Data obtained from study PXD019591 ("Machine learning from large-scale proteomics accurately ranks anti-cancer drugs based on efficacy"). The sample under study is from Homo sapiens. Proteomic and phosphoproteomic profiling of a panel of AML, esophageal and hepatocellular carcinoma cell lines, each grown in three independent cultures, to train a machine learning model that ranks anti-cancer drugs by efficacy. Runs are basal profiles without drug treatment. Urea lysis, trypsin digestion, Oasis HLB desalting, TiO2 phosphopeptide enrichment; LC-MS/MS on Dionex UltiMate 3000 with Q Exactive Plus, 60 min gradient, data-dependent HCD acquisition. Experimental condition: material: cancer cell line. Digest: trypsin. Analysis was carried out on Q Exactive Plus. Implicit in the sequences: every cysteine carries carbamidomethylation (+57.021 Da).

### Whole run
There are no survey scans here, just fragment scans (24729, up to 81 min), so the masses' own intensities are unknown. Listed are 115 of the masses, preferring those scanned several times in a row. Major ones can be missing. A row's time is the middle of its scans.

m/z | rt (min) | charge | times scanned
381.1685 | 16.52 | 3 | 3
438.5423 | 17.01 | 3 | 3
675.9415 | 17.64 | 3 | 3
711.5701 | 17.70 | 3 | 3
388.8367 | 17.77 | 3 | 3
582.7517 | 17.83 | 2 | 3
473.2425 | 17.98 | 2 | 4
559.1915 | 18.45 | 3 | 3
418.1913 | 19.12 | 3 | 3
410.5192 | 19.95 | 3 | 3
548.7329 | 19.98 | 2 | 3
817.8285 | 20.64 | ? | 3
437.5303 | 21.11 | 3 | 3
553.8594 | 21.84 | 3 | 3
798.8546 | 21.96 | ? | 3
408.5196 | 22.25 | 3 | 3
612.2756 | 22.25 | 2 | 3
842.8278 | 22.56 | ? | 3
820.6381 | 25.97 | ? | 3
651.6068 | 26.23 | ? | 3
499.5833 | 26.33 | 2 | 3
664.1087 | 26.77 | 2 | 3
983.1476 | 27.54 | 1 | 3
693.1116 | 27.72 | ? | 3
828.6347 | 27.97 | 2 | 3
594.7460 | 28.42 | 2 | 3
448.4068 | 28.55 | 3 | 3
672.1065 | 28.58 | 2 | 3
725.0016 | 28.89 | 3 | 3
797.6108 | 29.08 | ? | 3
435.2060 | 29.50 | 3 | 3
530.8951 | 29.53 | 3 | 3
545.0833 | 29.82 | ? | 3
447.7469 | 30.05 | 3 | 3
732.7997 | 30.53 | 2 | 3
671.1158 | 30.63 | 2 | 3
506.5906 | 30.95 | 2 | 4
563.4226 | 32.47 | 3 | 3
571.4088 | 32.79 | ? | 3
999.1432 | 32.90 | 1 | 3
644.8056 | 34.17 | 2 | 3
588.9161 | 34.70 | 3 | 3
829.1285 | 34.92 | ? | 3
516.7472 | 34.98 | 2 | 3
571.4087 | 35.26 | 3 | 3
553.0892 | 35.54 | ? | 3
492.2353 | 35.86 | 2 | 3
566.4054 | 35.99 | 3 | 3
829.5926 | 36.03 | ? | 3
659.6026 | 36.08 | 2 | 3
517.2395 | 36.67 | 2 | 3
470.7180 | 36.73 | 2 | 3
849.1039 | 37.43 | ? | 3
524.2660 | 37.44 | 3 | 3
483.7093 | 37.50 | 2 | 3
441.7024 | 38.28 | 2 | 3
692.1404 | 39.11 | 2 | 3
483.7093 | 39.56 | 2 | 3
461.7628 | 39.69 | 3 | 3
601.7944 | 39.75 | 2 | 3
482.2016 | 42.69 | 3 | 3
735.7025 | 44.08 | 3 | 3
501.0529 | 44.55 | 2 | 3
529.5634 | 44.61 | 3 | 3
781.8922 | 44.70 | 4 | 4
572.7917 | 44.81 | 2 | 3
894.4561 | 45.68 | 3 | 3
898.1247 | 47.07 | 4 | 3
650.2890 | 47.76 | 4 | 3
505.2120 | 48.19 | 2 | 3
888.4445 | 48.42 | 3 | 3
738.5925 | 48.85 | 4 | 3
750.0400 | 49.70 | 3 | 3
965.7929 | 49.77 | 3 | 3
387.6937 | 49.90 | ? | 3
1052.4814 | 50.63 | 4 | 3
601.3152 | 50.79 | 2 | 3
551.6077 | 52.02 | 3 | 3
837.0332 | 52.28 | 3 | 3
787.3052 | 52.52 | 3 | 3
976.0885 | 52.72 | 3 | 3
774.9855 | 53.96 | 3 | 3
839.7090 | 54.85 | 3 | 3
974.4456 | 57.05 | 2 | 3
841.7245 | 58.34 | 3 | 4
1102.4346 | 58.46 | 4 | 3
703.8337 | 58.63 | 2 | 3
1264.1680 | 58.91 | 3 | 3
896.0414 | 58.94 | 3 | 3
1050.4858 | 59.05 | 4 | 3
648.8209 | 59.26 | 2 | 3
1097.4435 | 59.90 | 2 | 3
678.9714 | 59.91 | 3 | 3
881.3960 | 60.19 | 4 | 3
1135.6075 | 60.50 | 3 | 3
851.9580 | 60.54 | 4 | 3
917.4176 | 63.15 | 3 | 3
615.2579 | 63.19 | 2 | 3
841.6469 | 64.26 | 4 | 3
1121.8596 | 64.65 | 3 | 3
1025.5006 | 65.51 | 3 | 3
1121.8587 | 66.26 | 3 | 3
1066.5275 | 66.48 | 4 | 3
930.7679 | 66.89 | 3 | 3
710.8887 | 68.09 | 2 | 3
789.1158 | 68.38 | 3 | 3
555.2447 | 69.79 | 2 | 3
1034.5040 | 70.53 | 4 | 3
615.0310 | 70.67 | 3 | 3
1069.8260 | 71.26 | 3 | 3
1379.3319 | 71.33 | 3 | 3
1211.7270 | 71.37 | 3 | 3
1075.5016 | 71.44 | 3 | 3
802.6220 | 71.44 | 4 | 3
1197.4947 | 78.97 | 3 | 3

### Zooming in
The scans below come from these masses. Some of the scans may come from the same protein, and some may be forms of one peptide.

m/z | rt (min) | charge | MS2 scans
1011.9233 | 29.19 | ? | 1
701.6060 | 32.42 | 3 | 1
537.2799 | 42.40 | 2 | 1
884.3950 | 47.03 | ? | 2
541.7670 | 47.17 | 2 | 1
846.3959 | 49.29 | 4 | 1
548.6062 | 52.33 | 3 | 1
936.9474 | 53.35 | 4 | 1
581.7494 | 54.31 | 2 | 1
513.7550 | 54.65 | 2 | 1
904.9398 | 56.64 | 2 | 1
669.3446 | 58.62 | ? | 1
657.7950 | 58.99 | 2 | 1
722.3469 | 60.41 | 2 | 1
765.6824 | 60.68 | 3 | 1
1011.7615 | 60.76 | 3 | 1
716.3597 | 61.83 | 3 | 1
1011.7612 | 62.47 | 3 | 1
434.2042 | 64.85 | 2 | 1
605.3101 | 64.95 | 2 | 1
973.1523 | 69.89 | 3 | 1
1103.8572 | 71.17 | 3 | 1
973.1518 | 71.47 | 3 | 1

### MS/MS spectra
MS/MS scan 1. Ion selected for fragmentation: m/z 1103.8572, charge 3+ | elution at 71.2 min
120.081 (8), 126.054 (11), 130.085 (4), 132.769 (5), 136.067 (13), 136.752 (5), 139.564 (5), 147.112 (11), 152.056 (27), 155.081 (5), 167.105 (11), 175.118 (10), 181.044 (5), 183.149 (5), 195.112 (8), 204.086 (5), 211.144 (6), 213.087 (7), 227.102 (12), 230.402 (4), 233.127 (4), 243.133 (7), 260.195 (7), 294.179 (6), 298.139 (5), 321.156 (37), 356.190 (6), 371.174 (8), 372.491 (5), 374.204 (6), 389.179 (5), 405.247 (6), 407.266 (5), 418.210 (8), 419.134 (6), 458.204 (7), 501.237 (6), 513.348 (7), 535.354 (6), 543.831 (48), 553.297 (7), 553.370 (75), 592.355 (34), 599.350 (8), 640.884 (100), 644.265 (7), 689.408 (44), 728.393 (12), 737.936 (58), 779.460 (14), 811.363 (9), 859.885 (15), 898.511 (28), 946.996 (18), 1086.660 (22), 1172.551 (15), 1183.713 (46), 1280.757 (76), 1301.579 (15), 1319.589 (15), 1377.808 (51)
Suggested sequence: YPLCS(ph)ADAAVSTTPPGS(ph)PPPPPPLPEPPVLK
Reliability: 35%
Next best: YPLCSADAAVS(ph)TTPPGS(ph)PPPPPPLPEPPVLK - 30%; YPLCSADAAVSTT(ph)PPGS(ph)PPPPPPLPEPPVLK - 15%; YPLCSADAAVST(ph)TPPGS(ph)PPPPPPLPEPPVLK - 10%
The peaks do not settle the modification site.
Protein: Death-inducer obliterator 1 (DIDO1, Q9BTC0)
Assignments, taking the likeliest candidate: 147.112 y1, 260.195 y2, 553.370 y5, 779.460 y7, 1086.660 y10, 543.831 y10++, 1183.713 y11, 592.355 y11++, 1280.757 y12, 640.884 y12++, 1377.808 y13, 689.408 y13++, 737.936 y14++, 946.996 y18++, 374.204 b3, 130.085 y1-NH3, 356.190 b3-H2O, 1319.589 b13-H3PO4, 233.127 a2, 155.081 internal PG, 183.149 internal PL-CO, 195.112 internal PP, 211.144 internal PL, 227.102 internal PE, 294.179 internal PPV, 371.174 internal PLC, 405.247 internal PPPL, 407.266 internal PPVL, 419.134 internal PPGS(ph), 599.350 internal PPPPPL

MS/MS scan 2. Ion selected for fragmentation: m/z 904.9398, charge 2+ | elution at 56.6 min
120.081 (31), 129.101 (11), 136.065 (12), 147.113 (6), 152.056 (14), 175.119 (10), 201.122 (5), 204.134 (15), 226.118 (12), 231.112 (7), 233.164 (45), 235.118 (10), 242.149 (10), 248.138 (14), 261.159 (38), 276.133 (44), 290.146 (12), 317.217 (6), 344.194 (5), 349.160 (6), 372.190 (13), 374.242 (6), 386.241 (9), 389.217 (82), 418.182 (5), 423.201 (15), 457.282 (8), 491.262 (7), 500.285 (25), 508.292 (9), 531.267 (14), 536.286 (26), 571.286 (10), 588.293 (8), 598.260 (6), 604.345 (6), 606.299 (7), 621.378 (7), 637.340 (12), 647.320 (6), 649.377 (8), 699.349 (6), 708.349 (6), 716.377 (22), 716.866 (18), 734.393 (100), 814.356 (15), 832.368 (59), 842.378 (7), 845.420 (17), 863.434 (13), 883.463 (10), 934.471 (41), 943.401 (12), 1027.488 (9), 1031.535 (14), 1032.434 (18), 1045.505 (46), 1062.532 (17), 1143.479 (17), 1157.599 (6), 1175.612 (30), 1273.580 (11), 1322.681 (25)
Suggested sequence: LFQFLQAEPHNS(ph)LGK
Reliability: 99%
Protein: Enhancer of mRNA-decapping protein 4 (EDC4, Q6P2E9)
Assignments: 147.113 y1, 204.134 y2, 317.217 y3, 598.260 y5, 832.368 y7, 1032.434 y9, 1273.580 y11, 261.159 b2, 389.217 b3, 536.286 b4, 649.377 b5, 129.101 y1-H2O, 386.241 y4-H3PO4, 500.285 y5-H3PO4, 637.340 y6-H3PO4, 734.393 y7-H3PO4, 814.356 y7-H2O, 863.434 y8-H3PO4, 943.401 y8-H2O, 934.471 y9-H3PO4, 1062.532 y10-H3PO4, 1143.479 y10-NH3, 1175.612 y11-H3PO4, 1322.681 y12-H3PO4, 372.190 b3-NH3, 233.164 a2, 508.292 a4, 621.378 a5, 235.118 internal PH, 242.149 internal LQ, 248.138 internal FQ-CO, 276.133 internal FQ, 349.160 internal PHN, 423.201 internal FQF, 120.081 immonium F

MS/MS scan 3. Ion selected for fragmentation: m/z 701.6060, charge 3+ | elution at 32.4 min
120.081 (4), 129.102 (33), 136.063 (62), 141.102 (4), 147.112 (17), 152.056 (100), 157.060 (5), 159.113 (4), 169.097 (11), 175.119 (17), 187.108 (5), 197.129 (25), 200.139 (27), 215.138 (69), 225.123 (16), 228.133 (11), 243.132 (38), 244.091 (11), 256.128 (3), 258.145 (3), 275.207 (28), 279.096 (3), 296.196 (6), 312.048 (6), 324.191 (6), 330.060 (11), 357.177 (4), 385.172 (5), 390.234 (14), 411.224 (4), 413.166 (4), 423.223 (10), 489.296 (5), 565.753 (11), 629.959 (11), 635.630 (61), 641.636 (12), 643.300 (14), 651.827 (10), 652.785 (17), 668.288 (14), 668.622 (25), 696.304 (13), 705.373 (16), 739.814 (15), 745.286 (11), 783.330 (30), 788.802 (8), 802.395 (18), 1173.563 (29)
Suggested sequence: ELVSSSS(ph)SGS(ph)DSDSEVDKK
Reliability: 10%
Next best: ELVSSS(ph)S(ph)SGSDSDSEVDKK - 10%; ELVSSSSSGS(ph)DS(ph)DSEVDKK - 10%; ELVSSS(ph)SSGSDS(ph)DSEVDKK - 10%
The peaks do not settle the modification site.
Protein: Activated RNA polymerase II transcriptional coactivator p15 (SUB1, P53999), if the peptide is right
Assignments, taking the likeliest candidate: 147.112 y1, 275.207 y2, 390.234 y3, 489.296 y4, 705.373 y6, 243.132 b2, 129.102 y1-H2O, 187.108 y3-NH3++, 802.395 y7-H2O, 745.286 y14-H3PO4++, 788.802 y15-H3PO4++, 225.123 b2-H2O, 324.191 b3-H2O, 411.224 b4-H2O, 215.138 a2

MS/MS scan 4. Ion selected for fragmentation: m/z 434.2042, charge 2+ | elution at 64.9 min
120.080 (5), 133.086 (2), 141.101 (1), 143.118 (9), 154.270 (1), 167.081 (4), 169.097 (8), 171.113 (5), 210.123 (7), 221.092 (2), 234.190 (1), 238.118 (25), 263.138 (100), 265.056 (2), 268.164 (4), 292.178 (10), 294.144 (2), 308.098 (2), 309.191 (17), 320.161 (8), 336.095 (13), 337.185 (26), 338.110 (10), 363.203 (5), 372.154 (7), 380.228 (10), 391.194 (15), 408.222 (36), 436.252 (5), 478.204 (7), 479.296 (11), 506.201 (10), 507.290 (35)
Suggested sequence: AVS(ph)PAVPF
Reliability: 99%
Protein: Protein capicua homolog (CIC, Q96RK0)
Assignments: 263.138 y2, 171.113 b2, 338.110 b3, 506.201 b5, 337.185 b4-H3PO4, 408.222 b5-H3PO4, 507.290 b6-H3PO4, 143.118 a2, 478.204 a5, 141.101 internal PA-CO, 169.097 internal PA, 265.056 internal S(ph)P, 268.164 internal PAV, 336.095 internal S(ph)PA, 120.080 immonium F

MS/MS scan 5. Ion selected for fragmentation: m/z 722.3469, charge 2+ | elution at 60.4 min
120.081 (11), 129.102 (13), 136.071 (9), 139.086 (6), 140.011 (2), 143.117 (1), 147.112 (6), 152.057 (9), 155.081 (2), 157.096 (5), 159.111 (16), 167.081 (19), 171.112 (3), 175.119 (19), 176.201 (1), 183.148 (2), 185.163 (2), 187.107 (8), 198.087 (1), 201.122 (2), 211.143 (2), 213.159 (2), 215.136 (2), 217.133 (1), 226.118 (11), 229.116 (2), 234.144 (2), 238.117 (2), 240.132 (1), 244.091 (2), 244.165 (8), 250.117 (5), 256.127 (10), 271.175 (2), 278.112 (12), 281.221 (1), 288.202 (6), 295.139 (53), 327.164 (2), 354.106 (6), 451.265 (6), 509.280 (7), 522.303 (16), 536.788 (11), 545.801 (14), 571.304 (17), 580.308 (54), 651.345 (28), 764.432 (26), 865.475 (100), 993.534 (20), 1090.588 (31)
Suggested sequence: SVS(ph)PQTLEAYIR
Reliability: 99%
Protein: Spastin (SPAST, Q9UBP0)
Assignments: 175.119 y1, 288.202 y2, 451.265 y3, 522.303 y4, 651.345 y5, 764.432 y6, 865.475 y7, 993.534 y8, 1090.588 y9, 545.801 y9++, 187.107 b2, 354.106 b3, 271.175 y2-NH3, 536.788 y9-H2O++, 580.308 y10-H3PO4++, 256.127 b3-H3PO4, 159.111 a2, 226.118 internal PQ, 327.164 internal PQT

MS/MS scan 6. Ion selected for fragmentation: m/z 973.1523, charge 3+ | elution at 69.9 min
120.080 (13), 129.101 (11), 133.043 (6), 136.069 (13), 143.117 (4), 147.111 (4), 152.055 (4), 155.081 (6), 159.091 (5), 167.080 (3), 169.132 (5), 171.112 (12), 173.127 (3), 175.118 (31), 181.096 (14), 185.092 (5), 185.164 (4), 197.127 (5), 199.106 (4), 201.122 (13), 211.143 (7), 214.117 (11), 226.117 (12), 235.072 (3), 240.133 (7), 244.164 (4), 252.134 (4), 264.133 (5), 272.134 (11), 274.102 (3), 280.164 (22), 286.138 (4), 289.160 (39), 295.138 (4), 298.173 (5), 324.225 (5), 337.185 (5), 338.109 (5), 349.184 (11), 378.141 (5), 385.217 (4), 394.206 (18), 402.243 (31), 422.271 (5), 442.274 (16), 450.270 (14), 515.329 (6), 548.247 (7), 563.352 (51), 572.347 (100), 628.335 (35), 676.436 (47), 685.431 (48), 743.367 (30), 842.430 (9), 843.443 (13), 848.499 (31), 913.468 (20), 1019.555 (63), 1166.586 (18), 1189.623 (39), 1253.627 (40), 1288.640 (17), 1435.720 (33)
Suggested sequence: AVS(ph)PLLLTTTNSSEGLSM(ox)GNYIGLINR
Reliability: 99%
Protein: Interferon-induced, double-stranded RNA-activated protein kinase (EIF2AK2, P19525)
Assignments: 175.118 y1, 289.160 y2, 402.243 y3, 515.329 y4, 572.347 y5, 685.431 y6, 848.499 y7, 1019.555 y9, 1166.586 y10, 1253.627 y11, 171.112 b2, 338.109 b3, 548.247 b5, 272.134 y2-NH3, 385.217 y3-NH3, 1189.623 y11-CH4SO, 240.133 b3-H3PO4, 337.185 b4-H3PO4, 450.270 b5-H3PO4, 563.352 b6-H3PO4, 676.436 b7-H3PO4, 143.117 a2, 173.127 internal LS-CO, 201.122 internal LS, 211.143 internal PL, 235.072 internal SM(ox), 274.102 internal SEG, 324.225 internal PLL, 378.141 internal S(ph)PL

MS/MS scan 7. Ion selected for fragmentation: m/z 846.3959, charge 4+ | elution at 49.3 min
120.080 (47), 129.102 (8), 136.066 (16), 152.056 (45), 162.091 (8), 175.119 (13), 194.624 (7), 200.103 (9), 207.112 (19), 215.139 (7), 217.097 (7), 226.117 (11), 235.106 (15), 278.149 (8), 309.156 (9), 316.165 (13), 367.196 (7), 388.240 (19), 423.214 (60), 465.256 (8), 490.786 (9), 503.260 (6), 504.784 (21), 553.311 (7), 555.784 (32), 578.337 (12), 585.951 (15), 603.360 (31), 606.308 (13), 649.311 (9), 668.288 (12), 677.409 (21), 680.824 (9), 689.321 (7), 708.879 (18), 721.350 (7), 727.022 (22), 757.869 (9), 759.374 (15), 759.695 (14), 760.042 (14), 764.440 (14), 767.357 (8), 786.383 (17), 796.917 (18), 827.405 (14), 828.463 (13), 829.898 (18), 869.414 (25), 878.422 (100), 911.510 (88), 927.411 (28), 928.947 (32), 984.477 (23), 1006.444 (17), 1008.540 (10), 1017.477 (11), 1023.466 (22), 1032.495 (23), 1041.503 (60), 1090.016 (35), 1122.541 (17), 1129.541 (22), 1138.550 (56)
Suggested sequence: FSVIRPQT(ph)PPPQTPSSCLTPVS(ph)PGTSDGRR
Reliability: 85%
Next best: FSVIRPQT(ph)PPPQTPSSCLT(ph)PVSPGTSDGRR - 5%
The peaks do not settle the modification site.
Protein: Structure-specific endonuclease subunit SLX4 (SLX4, Q8IY92)
Assignments, taking the likeliest candidate: 175.119 y1, 388.240 y3, 194.624 y3++, 503.260 y4, 423.214 y8++, 927.411 y17++, 235.106 b2, 603.360 b5, 828.463 b7, 827.405 y8-H2O, 555.784 y11-H3PO4++, 606.308 y12-H3PO4++, 786.383 y15-H3PO4++, 829.898 y16-H3PO4++, 878.422 y17-H3PO4++, 928.947 y18-H3PO4++, 1041.503 y20-H3PO4++, 1090.016 y21-H3PO4++, 1138.550 y22-H3PO4++, 217.097 b2-H2O, 316.165 b3-H2O, 911.510 b8-H3PO4, 504.784 b9-H3PO4++, 553.311 b10-H3PO4++, 207.112 a2, 215.139 internal LT, 226.117 internal PQ, 120.080 immonium F

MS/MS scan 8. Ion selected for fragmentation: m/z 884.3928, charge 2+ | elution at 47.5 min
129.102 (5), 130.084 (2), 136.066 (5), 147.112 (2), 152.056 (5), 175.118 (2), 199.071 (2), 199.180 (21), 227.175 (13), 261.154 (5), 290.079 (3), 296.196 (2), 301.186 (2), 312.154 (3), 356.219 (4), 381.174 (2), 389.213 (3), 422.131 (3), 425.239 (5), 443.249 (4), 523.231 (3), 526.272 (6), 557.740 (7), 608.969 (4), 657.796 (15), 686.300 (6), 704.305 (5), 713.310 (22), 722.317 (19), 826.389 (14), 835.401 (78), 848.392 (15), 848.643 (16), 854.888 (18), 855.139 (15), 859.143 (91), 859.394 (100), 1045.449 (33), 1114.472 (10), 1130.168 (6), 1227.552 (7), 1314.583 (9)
Suggested sequence: LIESLS(ph)PDFCHQNK
Reliability: 99%
Protein: WD repeat and coiled-coil-containing protein (WDCP, Q9H6R7)
Assignments: 147.112 y1, 261.154 y2, 389.213 y3, 526.272 y4, 686.300 y5, 1045.449 y8, 523.231 y8++, 227.175 b2, 356.219 b3, 443.249 b4, 129.102 y1-H2O, 130.084 y1-NH3, 1114.472 y9-H3PO4, 557.740 y9-H3PO4++, 1227.552 y10-H3PO4, 1314.583 y11-H3PO4, 657.796 y11-H3PO4++, 722.317 y12-H3PO4++, 425.239 b4-H2O, 199.180 a2, 835.401 prec-H3PO4++

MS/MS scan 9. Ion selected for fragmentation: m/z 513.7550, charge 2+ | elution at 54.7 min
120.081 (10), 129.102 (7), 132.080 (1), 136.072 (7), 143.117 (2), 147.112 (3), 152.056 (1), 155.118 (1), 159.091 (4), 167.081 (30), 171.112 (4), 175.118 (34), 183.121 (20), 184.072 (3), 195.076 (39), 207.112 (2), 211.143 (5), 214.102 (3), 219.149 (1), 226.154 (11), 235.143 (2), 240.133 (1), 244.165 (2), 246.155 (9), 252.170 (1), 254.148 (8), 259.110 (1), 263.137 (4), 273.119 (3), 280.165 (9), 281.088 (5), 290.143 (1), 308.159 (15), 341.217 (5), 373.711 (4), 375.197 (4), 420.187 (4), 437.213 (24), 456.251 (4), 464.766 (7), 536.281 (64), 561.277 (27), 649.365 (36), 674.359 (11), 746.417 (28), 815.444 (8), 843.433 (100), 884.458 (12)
Suggested sequence: IS(ph)PIVFDR
Reliability: 99%
Protein: YTH domain-containing protein 1 (YTHDC1, Q96MU7)
Assignments: 175.118 y1, 290.143 y2, 437.213 y3, 536.281 y4, 649.365 y5, 746.417 y6, 373.711 y6++, 281.088 b2, 273.119 y2-NH3, 420.187 y3-NH3, 815.444 y7-H3PO4, 280.165 b3-H3PO4, 464.766 prec-H3PO4++, 211.143 internal PI, 120.081 immonium F

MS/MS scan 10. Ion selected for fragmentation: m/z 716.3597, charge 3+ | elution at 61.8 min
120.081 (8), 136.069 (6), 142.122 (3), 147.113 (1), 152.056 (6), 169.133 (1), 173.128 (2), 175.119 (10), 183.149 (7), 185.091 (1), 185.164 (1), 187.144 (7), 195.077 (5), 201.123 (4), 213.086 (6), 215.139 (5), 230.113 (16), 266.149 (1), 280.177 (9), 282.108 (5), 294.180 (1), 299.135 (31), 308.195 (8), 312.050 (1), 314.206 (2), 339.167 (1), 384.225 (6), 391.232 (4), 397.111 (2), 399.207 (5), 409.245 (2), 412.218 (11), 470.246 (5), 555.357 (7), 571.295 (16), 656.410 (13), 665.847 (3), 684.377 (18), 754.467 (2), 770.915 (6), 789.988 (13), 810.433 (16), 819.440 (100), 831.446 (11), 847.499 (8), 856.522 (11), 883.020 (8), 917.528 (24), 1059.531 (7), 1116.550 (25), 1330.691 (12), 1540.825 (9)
Suggested sequence: TQS(ph)LPPITLGNNFLTASHR
Reliability: 99%
Protein: Ankyrin repeat domain-containing protein 55 (ANKRD55, Q3KP44)
Assignments: 175.119 y1, 399.207 y3, 470.246 y4, 571.295 y5, 684.377 y6, 831.446 y7, 1059.531 y9, 1116.550 y10, 1330.691 y12, 665.847 y12++, 1540.825 y14, 770.915 y14++, 819.440 y15++, 230.113 b2, 397.111 b3, 810.433 y15-H2O++, 213.086 b2-NH3, 299.135 b3-H3PO4, 412.218 b4-H3PO4, 187.144 internal IT-CO, 215.139 internal IT, 308.195 internal LPP, 409.245 internal PPIT, 120.081 immonium F

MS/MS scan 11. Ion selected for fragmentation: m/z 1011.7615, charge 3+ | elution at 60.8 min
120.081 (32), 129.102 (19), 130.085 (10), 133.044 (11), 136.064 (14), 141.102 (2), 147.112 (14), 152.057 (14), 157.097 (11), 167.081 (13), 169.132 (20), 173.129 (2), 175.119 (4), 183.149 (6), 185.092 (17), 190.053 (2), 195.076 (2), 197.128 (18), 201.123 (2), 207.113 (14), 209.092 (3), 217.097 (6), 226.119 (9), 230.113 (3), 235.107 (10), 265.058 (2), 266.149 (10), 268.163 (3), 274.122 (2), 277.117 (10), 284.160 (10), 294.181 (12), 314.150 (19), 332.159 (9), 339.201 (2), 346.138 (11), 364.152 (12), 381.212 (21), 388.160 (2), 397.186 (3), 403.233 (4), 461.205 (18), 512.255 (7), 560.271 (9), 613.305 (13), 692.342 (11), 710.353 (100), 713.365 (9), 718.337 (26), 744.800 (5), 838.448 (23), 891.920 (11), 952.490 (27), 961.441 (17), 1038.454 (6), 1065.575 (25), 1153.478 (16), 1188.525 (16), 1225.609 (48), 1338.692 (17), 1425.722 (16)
Suggested sequence: VPSFESFEDDCS(ph)QSLCLNKPTMSFK
Reliability: 90%
Next best: VPSFES(ph)FEDDCSQSLCLNKPTMSFK - 5%
The peaks do not settle the modification site.
Protein: Protein C-ets-2 (ETS2, P15036)
Assignments, taking the likeliest candidate: 147.112 y1, 294.181 y2, 381.212 y3, 512.255 y4, 613.305 y5, 710.353 y6, 838.448 y7, 952.490 y8, 1065.575 y9, 1225.609 y10, 1338.692 y11, 1425.722 y12, 713.365 y12++, 197.128 b2, 284.160 b3, 560.271 b5, 1153.478 b10, 129.102 y1-H2O, 130.085 y1-NH3, 692.342 y6-H2O, 891.920 y15-H3PO4++, 1188.525 y20-H3PO4++, 266.149 b3-H2O, 169.132 a2, 157.097 internal PS-CO, 167.081 internal PS-H2O, 173.129 internal SL-CO, 185.092 internal PS, 201.123 internal SL, 207.113 internal SF-CO, 217.097 internal SF-H2O, 235.107 internal SF, 274.122 internal LC, 277.117 internal FE, 314.150 internal PSF-H2O, 332.159 internal PSF, 346.138 internal SFE-H2O, 364.152 internal SFE, 461.205 internal PSFE, 120.081 immonium F, 133.044 immonium C(cam)

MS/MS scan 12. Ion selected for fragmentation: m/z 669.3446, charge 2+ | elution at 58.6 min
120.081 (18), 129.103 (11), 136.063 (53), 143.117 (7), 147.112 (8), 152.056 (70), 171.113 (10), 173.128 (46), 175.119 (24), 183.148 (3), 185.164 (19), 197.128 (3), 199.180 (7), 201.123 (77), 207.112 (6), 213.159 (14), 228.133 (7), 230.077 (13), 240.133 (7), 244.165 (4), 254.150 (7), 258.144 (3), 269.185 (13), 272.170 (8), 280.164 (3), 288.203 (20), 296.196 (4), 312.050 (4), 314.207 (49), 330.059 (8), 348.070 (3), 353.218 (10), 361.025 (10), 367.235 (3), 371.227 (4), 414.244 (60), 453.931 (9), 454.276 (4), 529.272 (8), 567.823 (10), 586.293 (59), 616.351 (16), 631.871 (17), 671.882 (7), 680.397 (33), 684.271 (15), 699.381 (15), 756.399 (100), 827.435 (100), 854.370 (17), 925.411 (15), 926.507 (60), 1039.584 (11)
Suggested sequence: SLIVAGLGDGS(ph)IR
Reliability: 99%
Protein: Regulatory-associated protein of mTOR (RPTOR, Q8N122)
Assignments: 175.119 y1, 288.203 y2, 684.271 y6, 854.370 y8, 925.411 y9, 201.123 b2, 314.207 b3, 414.244 y4-H3PO4, 529.272 y5-H3PO4, 586.293 y6-H3PO4, 699.381 y7-H3PO4, 756.399 y8-H3PO4, 827.435 y9-H3PO4, 926.507 y10-H3PO4, 1039.584 y11-H3PO4, 296.196 b3-H2O, 173.128 a2, 143.117 internal VA-CO, 171.113 internal VA, 185.164 internal IV-CO, 213.159 internal IV, 228.133 internal VAG, 230.077 internal GDG

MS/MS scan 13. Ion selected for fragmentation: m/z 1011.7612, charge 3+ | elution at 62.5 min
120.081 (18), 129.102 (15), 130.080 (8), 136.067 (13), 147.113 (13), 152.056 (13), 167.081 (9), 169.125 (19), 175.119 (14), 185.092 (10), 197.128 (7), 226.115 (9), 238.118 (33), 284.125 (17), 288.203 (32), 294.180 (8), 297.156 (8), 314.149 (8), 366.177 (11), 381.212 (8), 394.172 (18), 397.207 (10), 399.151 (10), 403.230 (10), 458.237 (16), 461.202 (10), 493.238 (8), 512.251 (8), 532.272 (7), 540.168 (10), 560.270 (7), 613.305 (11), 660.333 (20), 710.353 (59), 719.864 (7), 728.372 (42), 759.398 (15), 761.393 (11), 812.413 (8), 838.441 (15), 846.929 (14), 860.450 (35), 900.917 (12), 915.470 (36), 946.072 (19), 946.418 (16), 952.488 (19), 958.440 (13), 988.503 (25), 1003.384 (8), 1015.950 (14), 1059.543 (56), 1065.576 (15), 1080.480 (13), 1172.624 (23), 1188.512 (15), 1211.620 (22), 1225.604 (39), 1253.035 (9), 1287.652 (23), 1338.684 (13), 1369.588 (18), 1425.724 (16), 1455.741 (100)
The same precursor as scan 11, but 2 min later. A modification may sit on another residue here, which would move the fragments between the two sites. The peaks in common include that scan's y5, y6, y7, y8, y9, y10, y11 and y12.
Suggested sequence: VPSFES(ph)FEDDCSQSLCLNKPTMSFK
Reliability: 98%
Protein: Protein C-ets-2 (ETS2, P15036)
Assignments: 147.113 y1, 294.180 y2, 381.212 y3, 512.251 y4, 613.305 y5, 710.353 y6, 838.441 y7, 952.488 y8, 1065.576 y9, 1225.604 y10, 1338.684 y11, 1425.724 y12, 900.917 y15++, 958.440 y16++, 1015.950 y17++, 1080.480 y18++, 197.128 b2, 560.270 b5, 1003.384 b8, 129.102 y1-H2O, 1188.512 y20-H3PO4++, 1253.035 y21-H3PO4++, 532.272 a5, 461.202 internal PSFE, 120.081 immonium F

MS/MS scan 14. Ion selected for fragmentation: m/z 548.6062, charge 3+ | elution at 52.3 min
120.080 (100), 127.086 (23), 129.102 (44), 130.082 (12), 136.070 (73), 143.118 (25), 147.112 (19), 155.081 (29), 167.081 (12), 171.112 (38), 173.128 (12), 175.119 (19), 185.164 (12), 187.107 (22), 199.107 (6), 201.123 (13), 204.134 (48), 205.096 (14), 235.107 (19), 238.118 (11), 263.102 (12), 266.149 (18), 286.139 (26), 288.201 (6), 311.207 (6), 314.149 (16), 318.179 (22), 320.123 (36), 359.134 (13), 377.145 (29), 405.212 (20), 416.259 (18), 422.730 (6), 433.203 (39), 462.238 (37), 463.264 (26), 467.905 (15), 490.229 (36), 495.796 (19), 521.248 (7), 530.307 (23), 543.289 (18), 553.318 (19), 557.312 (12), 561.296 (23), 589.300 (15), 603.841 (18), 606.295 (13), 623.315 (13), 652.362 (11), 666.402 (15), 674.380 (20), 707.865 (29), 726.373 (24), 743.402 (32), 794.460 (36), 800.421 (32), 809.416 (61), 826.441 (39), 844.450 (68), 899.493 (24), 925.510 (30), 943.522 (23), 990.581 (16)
Suggested sequence: IGDFGLVTS(ph)LKNDGK
Reliability: 90%
Next best: IGDFGLVT(ph)SLKNDGK - 10%
The peaks do not settle the modification site.
Protein: Interferon-induced, double-stranded RNA-activated protein kinase (EIF2AK2, P19525)
Assignments, taking the likeliest candidate: 147.112 y1, 204.134 y2, 561.296 y5, 674.380 y6, 521.248 y9++, 171.112 b2, 286.139 b3, 433.203 b4, 490.229 b5, 129.102 y1-H2O, 187.107 y2-NH3, 543.289 y5-H2O, 743.402 y7-H3PO4, 844.450 y8-H3PO4, 422.730 y8-H3PO4++, 943.522 y9-H3PO4, 557.312 b11-H3PO4++, 143.118 a2, 405.212 a4, 318.179 internal FGL, 320.123 internal GDF, 377.145 internal GDFG, 120.080 immonium F

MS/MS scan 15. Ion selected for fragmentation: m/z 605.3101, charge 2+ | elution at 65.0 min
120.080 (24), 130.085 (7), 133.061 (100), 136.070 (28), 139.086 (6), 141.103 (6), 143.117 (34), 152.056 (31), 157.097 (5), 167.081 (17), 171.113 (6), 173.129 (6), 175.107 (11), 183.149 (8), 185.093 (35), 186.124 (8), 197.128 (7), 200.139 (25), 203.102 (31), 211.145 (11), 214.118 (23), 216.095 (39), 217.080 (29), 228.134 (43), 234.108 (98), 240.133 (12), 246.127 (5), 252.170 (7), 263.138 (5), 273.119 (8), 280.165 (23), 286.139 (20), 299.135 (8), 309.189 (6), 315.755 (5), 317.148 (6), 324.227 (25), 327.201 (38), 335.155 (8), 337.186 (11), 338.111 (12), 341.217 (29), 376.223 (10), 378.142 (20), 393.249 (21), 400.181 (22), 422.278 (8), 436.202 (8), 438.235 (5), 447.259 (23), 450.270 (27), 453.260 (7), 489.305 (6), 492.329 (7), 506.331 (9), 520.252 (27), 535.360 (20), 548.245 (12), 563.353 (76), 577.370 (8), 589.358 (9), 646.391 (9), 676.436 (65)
Relative to scan 6, the neutral mass is about 1707.83 Da lighter. The peaks in common include that scan's b2, b3 and b5.
Suggested sequence: AVS(ph)PLLLTTTN
Reliability: 99%
Protein: Interferon-induced, double-stranded RNA-activated protein kinase (EIF2AK2, P19525)
Assignments: 133.061 y1, 234.108 y2, 335.155 y3, 436.202 y4, 171.113 b2, 338.111 b3, 548.245 b5, 216.095 y2-H2O, 217.080 y2-NH3, 317.148 y3-H2O, 240.133 b3-H3PO4, 337.186 b4-H3PO4, 450.270 b5-H3PO4, 563.353 b6-H3PO4, 676.436 b7-H3PO4, 143.117 a2, 520.252 a5, 175.107 internal TT-CO, 183.149 internal PL-CO, 185.093 internal TT-H2O, 203.102 internal TT, 211.145 internal PL, 324.227 internal PLL, 378.142 internal S(ph)PL

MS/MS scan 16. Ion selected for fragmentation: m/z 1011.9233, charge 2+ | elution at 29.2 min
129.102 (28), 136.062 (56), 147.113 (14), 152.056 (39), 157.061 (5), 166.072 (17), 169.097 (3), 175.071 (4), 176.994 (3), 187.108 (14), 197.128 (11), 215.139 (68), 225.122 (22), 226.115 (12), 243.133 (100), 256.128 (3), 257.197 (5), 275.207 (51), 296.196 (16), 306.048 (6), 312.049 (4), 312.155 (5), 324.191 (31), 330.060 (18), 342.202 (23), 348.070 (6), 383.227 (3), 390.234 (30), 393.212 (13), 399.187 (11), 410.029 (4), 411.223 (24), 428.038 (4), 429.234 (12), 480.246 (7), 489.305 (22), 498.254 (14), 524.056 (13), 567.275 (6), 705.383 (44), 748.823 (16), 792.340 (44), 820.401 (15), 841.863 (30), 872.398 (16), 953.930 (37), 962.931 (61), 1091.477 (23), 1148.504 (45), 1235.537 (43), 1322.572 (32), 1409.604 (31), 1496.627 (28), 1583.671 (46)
Suggested sequence: ELVSSSSSGSDS(ph)DSEVDKK
Reliability: 55%
Next best: ELVSSSSSGS(ph)DSDSEVDKK - 45%
The peaks do not settle the modification site.
Protein: Activated RNA polymerase II transcriptional coactivator p15 (SUB1, P53999)
Assignments, taking the likeliest candidate: 147.113 y1, 275.207 y2, 390.234 y3, 489.305 y4, 705.383 y6, 820.401 y7, 243.133 b2, 342.202 b3, 429.234 b4, 129.102 y1-H2O, 257.197 y2-H2O, 1091.477 y10-H3PO4, 1148.504 y11-H3PO4, 1235.537 y12-H3PO4, 1322.572 y13-H3PO4, 1409.604 y14-H3PO4, 1496.627 y15-H3PO4, 748.823 y15-H3PO4++, 1583.671 y16-H3PO4, 792.340 y16-H3PO4++, 841.863 y17-H3PO4++, 225.122 b2-H2O, 324.191 b3-H2O, 411.223 b4-H2O, 498.254 b5-H2O, 215.139 a2, 962.931 prec-H3PO4++, 157.061 internal SS-H2O, 169.097 internal VS-H2O, 175.071 internal SS, 187.108 internal VS

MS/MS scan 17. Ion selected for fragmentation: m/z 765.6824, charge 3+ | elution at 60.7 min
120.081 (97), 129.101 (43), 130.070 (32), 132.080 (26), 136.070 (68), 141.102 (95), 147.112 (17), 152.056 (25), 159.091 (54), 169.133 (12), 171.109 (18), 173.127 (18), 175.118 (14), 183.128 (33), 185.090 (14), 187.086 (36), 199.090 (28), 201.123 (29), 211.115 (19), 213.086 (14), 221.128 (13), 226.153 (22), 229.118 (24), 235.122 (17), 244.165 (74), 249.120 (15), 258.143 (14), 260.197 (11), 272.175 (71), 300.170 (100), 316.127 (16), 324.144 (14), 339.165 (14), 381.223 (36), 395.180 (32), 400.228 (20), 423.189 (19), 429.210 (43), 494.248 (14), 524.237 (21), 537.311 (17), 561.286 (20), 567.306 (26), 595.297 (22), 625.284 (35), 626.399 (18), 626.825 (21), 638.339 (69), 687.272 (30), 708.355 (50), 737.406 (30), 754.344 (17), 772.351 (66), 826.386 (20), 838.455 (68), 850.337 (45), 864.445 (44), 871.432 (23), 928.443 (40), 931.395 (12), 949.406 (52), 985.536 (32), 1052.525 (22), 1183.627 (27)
Suggested sequence: LWEVQCES(ph)PTFTVAWHPK
Reliability: 98%
Protein: THO complex subunit 3 (THOC3, Q96J01)
Assignments: 147.112 y1, 244.165 y2, 381.223 y3, 567.306 y4, 638.339 y5, 737.406 y6, 838.455 y7, 1183.627 y10, 300.170 b2, 429.210 b3, 129.101 y1-H2O, 226.153 y2-H2O, 626.825 y11-H3PO4++, 272.175 a2, 395.180 internal AWH, 494.248 internal VAWH, 120.081 immonium F, 159.091 immonium W

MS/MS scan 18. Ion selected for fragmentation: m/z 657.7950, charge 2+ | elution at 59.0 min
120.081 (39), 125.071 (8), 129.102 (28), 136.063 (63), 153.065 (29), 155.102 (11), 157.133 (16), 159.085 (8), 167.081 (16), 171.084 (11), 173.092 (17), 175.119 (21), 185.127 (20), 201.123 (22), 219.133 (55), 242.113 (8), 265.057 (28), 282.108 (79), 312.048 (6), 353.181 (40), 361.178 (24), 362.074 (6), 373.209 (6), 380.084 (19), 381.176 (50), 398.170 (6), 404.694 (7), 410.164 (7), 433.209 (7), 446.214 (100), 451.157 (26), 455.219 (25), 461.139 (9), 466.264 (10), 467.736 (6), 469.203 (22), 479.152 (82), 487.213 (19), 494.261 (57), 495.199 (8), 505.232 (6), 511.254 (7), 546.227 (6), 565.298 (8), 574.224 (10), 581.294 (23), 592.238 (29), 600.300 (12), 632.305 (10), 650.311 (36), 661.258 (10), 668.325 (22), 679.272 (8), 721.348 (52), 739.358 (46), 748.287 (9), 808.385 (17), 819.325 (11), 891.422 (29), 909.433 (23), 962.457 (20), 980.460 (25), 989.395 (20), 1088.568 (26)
Suggested sequence: S(ph)PDVISSASTALS
Reliability: 99%
Protein: Enhancer of mRNA-decapping protein 4 (EDC4, Q6P2E9)
Assignments: 219.133 y2, 265.057 b2, 380.084 b3, 479.152 b4, 592.238 b5, 679.272 b6, 201.123 y2-H2O, 373.209 y4-H2O, 167.081 b2-H3PO4, 282.108 b3-H3PO4, 362.074 b3-H2O, 381.176 b4-H3PO4, 461.139 b4-H2O, 494.261 b5-H3PO4, 574.224 b5-H2O, 581.294 b6-H3PO4, 661.258 b6-H2O, 668.325 b7-H3PO4, 748.287 b7-H2O, 739.358 b8-H3PO4, 819.325 b8-H2O, 451.157 a4, 157.133 internal AL-CO, 173.092 internal TA, 185.127 internal AL

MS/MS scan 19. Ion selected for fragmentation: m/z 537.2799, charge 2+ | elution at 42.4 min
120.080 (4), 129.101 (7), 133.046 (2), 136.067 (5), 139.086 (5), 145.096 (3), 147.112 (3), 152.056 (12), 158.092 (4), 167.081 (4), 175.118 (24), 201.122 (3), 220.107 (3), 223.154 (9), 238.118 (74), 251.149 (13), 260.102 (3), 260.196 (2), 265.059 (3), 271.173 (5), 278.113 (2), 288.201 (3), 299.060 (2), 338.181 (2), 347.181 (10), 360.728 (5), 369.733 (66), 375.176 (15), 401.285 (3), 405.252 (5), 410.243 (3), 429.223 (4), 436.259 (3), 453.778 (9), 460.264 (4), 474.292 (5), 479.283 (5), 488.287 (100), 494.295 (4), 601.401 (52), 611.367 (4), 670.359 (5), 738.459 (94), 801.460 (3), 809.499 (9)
Suggested sequence: S(ph)PAHLSLIR
Reliability: 99%
Protein: Signal recognition particle subunit SRP72 (SRP72, O76094)
Assignments: 175.118 y1, 288.201 y2, 401.285 y3, 601.401 y5, 738.459 y6, 369.733 y6++, 809.499 y7, 405.252 y7++, 453.778 y8++, 265.059 b2, 158.092 y1-NH3, 271.173 y2-NH3, 360.728 y6-H2O++, 167.081 b2-H3PO4, 238.118 b3-H3PO4, 375.176 b4-H3PO4, 801.460 b8-H3PO4, 488.287 prec-H3PO4++, 201.122 internal LS, 223.154 internal HL-CO, 251.149 internal HL, 338.181 internal HLS

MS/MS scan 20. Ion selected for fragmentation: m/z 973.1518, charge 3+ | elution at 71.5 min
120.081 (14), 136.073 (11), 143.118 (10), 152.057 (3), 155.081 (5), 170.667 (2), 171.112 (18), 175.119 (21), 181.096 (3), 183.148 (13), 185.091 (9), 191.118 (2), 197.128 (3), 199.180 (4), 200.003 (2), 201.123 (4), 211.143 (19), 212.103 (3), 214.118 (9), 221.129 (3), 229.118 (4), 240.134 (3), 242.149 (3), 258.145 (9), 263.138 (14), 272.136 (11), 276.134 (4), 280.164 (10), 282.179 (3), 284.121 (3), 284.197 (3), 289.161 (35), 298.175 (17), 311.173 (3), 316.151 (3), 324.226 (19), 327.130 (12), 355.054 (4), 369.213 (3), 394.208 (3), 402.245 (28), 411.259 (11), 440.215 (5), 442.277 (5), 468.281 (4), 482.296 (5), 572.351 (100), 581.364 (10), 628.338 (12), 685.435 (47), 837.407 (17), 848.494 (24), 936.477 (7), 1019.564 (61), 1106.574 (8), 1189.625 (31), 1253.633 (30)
Suggested sequence: AVSPLLLTTTNSS(ph)EGLSM(ox)GNYIGLINR
Reliability: 25%
Next best: AVSPLLLT(ph)TTNSSEGLSM(ox)GNYIGLINR - 20%; AVSPLLLTTTNS(ph)SEGLSM(ox)GNYIGLINR - 20%; AVSPLLLTT(ph)TNSSEGLSM(ox)GNYIGLINR - 10%
The peaks do not settle the modification site.
Protein: Interferon-induced, double-stranded RNA-activated protein kinase (EIF2AK2, P19525), if the peptide is right
Assignments, taking the likeliest candidate: 175.119 y1, 289.161 y2, 402.245 y3, 572.351 y5, 685.435 y6, 848.494 y7, 1019.564 y9, 1253.633 y11, 171.112 b2, 258.145 b3, 468.281 b5, 581.364 b6, 272.136 y2-NH3, 1189.625 y11-CH4SO, 240.134 b3-H2O, 143.118 a2, 183.148 internal PL-CO, 185.091 internal SP, 201.123 internal LS, 211.143 internal PL, 280.164 internal SPL-H2O, 284.197 internal IGL, 298.175 internal SPL, 324.226 internal PLL, 411.259 internal SPLL

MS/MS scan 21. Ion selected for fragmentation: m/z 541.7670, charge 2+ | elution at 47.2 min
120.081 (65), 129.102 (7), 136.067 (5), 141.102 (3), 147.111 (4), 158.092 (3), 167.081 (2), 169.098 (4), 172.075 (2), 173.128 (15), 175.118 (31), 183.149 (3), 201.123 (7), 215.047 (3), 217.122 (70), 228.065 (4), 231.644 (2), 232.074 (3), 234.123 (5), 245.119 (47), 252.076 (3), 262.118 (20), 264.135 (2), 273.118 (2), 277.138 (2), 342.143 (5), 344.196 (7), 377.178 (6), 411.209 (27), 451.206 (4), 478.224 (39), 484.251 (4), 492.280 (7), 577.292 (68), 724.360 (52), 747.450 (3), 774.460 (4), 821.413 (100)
Suggested sequence: FNPFVTSDR
Reliability: 99%
Protein: Large ribosomal subunit protein uL24 (RPL26, P61254) (or a close relative)
Assignments: 175.118 y1, 377.178 y3, 478.224 y4, 577.292 y5, 724.360 y6, 821.413 y7, 411.209 y7++, 262.118 b2, 158.092 y1-NH3, 273.118 y2-NH3, 342.143 b3-NH3, 234.123 a2, 173.128 internal VT-CO, 201.123 internal VT, 344.196 internal PFV, 120.081 immonium F

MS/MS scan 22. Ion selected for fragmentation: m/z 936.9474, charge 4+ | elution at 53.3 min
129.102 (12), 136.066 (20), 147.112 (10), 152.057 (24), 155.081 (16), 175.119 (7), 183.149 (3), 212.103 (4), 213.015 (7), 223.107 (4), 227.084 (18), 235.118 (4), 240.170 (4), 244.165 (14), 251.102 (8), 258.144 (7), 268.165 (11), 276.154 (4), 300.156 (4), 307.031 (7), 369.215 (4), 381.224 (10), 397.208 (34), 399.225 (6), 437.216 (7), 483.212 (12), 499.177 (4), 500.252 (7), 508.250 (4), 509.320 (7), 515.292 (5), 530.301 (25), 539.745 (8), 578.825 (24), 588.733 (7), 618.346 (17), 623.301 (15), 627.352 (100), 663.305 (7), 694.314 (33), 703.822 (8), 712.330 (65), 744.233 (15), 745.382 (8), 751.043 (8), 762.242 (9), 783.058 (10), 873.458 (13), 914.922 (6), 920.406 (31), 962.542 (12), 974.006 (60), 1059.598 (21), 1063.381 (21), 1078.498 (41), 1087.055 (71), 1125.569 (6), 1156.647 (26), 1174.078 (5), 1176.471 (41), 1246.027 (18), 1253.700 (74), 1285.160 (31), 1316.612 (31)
Suggested sequence: S(ph)PSHSGEPFGLPGLEPEPGGPQAGEPPPPLAGDKPHK
Reliability: 55%
Next best: SPSHS(ph)GEPFGLPGLEPEPGGPQAGEPPPPLAGDKPHK - 20%; SPS(ph)HSGEPFGLPGLEPEPGGPQAGEPPPPLAGDKPHK - 15%
The peaks do not settle the modification site.
Protein: Zinc finger protein 48 (ZNF48, Q96MX3)
Assignments, taking the likeliest candidate: 147.112 y1, 381.224 y3, 509.320 y4, 962.542 y9, 1059.598 y10, 530.301 y10++, 1156.647 y11, 578.825 y11++, 1253.700 y12, 627.352 y12++, 974.006 y20++, 1087.055 y22++, 1285.160 y26++, 762.242 b7, 1063.381 b10, 1176.471 b11, 588.733 b11++, 129.102 y1-H2O, 618.346 y12-H2O++, 744.233 b7-H2O, 483.212 b10-H3PO4++, 1078.498 b11-H3PO4, 539.745 b11-H3PO4++, 155.081 internal PG, 212.103 internal PGG, 235.118 internal PH, 268.165 internal GLP, 300.156 internal GLE, 397.208 internal PGLE, 437.216 internal PGGPQ, 508.250 internal PGGPQA, 623.301 internal PGLEPE

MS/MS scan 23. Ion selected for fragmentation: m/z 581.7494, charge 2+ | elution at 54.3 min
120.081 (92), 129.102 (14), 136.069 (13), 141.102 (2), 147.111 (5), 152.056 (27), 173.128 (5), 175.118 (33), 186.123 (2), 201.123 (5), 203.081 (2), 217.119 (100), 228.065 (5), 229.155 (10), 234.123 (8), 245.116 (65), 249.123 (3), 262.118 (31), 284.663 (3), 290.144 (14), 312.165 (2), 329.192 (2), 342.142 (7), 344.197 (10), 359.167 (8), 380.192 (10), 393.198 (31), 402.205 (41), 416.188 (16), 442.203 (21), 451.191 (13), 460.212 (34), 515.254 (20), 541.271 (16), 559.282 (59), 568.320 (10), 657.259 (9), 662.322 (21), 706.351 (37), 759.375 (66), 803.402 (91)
Relative to scan 21, this peptide measures about 79.96 Da heavier. Recurring here: scan 21's b2 and y1. Moved by the same mass, divided by the ion's charge: scan 21's y5 to 657.259, y7++ to 451.191.
Suggested sequence: FNPFVT(ph)SDR
Reliability: 80%
Next best: FNPFVTS(ph)DR - 15%
The peaks do not settle the modification site.
Protein: Large ribosomal subunit protein uL24 (RPL26, P61254) (or a close relative)
Assignments, taking the likeliest candidate: 175.118 y1, 290.144 y2, 657.259 y5, 451.191 y7++, 262.118 b2, 359.167 b3, 460.212 y4-H3PO4, 559.282 y5-H3PO4, 706.351 y6-H3PO4, 803.402 y7-H3PO4, 402.205 y7-H3PO4++, 342.142 b3-NH3, 234.123 a2, 344.197 internal PFV, 120.081 immonium F

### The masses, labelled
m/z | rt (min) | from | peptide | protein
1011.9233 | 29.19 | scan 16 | ELVSSSSSGSDS(ph)DSEVDKK (site uncertain) | SUB1
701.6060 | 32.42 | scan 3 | ELVSSSS(ph)SGS(ph)DSDSEVDKK (only a guess) | SUB1, if the peptide is right
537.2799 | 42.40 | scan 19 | S(ph)PAHLSLIR | SRP72
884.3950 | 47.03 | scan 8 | LIESLS(ph)PDFCHQNK | WDCP
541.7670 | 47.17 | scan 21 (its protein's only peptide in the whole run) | FNPFVTSDR | RPL26 (or a close relative) (rests on one peptide)
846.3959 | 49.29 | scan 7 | FSVIRPQT(ph)PPPQTPSSCLTPVS(ph)PGTSDGRR (site uncertain) | SLX4
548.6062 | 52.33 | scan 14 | IGDFGLVTS(ph)LKNDGK (site uncertain) | EIF2AK2
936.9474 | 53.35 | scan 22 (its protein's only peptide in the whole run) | S(ph)PSHSGEPFGLPGLEPEPGGPQAGEPPPPLAGDKPHK (site uncertain) | ZNF48 (rests on one peptide)
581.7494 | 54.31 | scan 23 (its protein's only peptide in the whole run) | FNPFVT(ph)SDR (site uncertain) | RPL26 (or a close relative) (rests on one peptide)
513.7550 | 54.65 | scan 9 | IS(ph)PIVFDR | YTHDC1
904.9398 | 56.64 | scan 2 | LFQFLQAEPHNS(ph)LGK | EDC4
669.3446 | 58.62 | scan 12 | SLIVAGLGDGS(ph)IR | RPTOR
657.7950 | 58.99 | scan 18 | S(ph)PDVISSASTALS | EDC4
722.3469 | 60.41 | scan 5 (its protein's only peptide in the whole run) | SVS(ph)PQTLEAYIR | SPAST (rests on one peptide)
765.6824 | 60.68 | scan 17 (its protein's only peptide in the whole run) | LWEVQCES(ph)PTFTVAWHPK | THOC3 (rests on one peptide)
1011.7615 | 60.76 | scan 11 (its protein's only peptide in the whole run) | VPSFESFEDDCS(ph)QSLCLNKPTMSFK (site uncertain) | ETS2 (rests on one peptide)
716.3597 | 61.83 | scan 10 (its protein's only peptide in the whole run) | TQS(ph)LPPITLGNNFLTASHR | ANKRD55 (rests on one peptide)
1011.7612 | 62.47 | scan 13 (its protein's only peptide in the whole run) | VPSFES(ph)FEDDCSQSLCLNKPTMSFK | ETS2 (rests on one peptide)
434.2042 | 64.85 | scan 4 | AVS(ph)PAVPF | CIC
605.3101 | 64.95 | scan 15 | AVS(ph)PLLLTTTN | EIF2AK2
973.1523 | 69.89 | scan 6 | AVS(ph)PLLLTTTNSSEGLSM(ox)GNYIGLINR | EIF2AK2
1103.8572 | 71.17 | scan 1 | YPLCS(ph)ADAAVSTTPPGS(ph)PPPPPPLPEPPVLK (site uncertain) | DIDO1
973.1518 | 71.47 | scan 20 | AVSPLLLTTTNSS(ph)EGLSM(ox)GNYIGLINR (only a guess) | EIF2AK2, if the peptide is right

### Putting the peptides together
- Scans 2 and 18: 2 peptides of Enhancer of mRNA-decapping protein 4 (EDC4, Q6P2E9). These scans cover residues 729-741 and 1369-1383 of its 1401 residues.
- Scans 6, 14 and 15: 3 peptides of Interferon-induced, double-stranded RNA-activated protein kinase (EIF2AK2, P19525). These scans cover residues 81-107 and 430-444 of its 551 residues. Scan 20 may belong here too.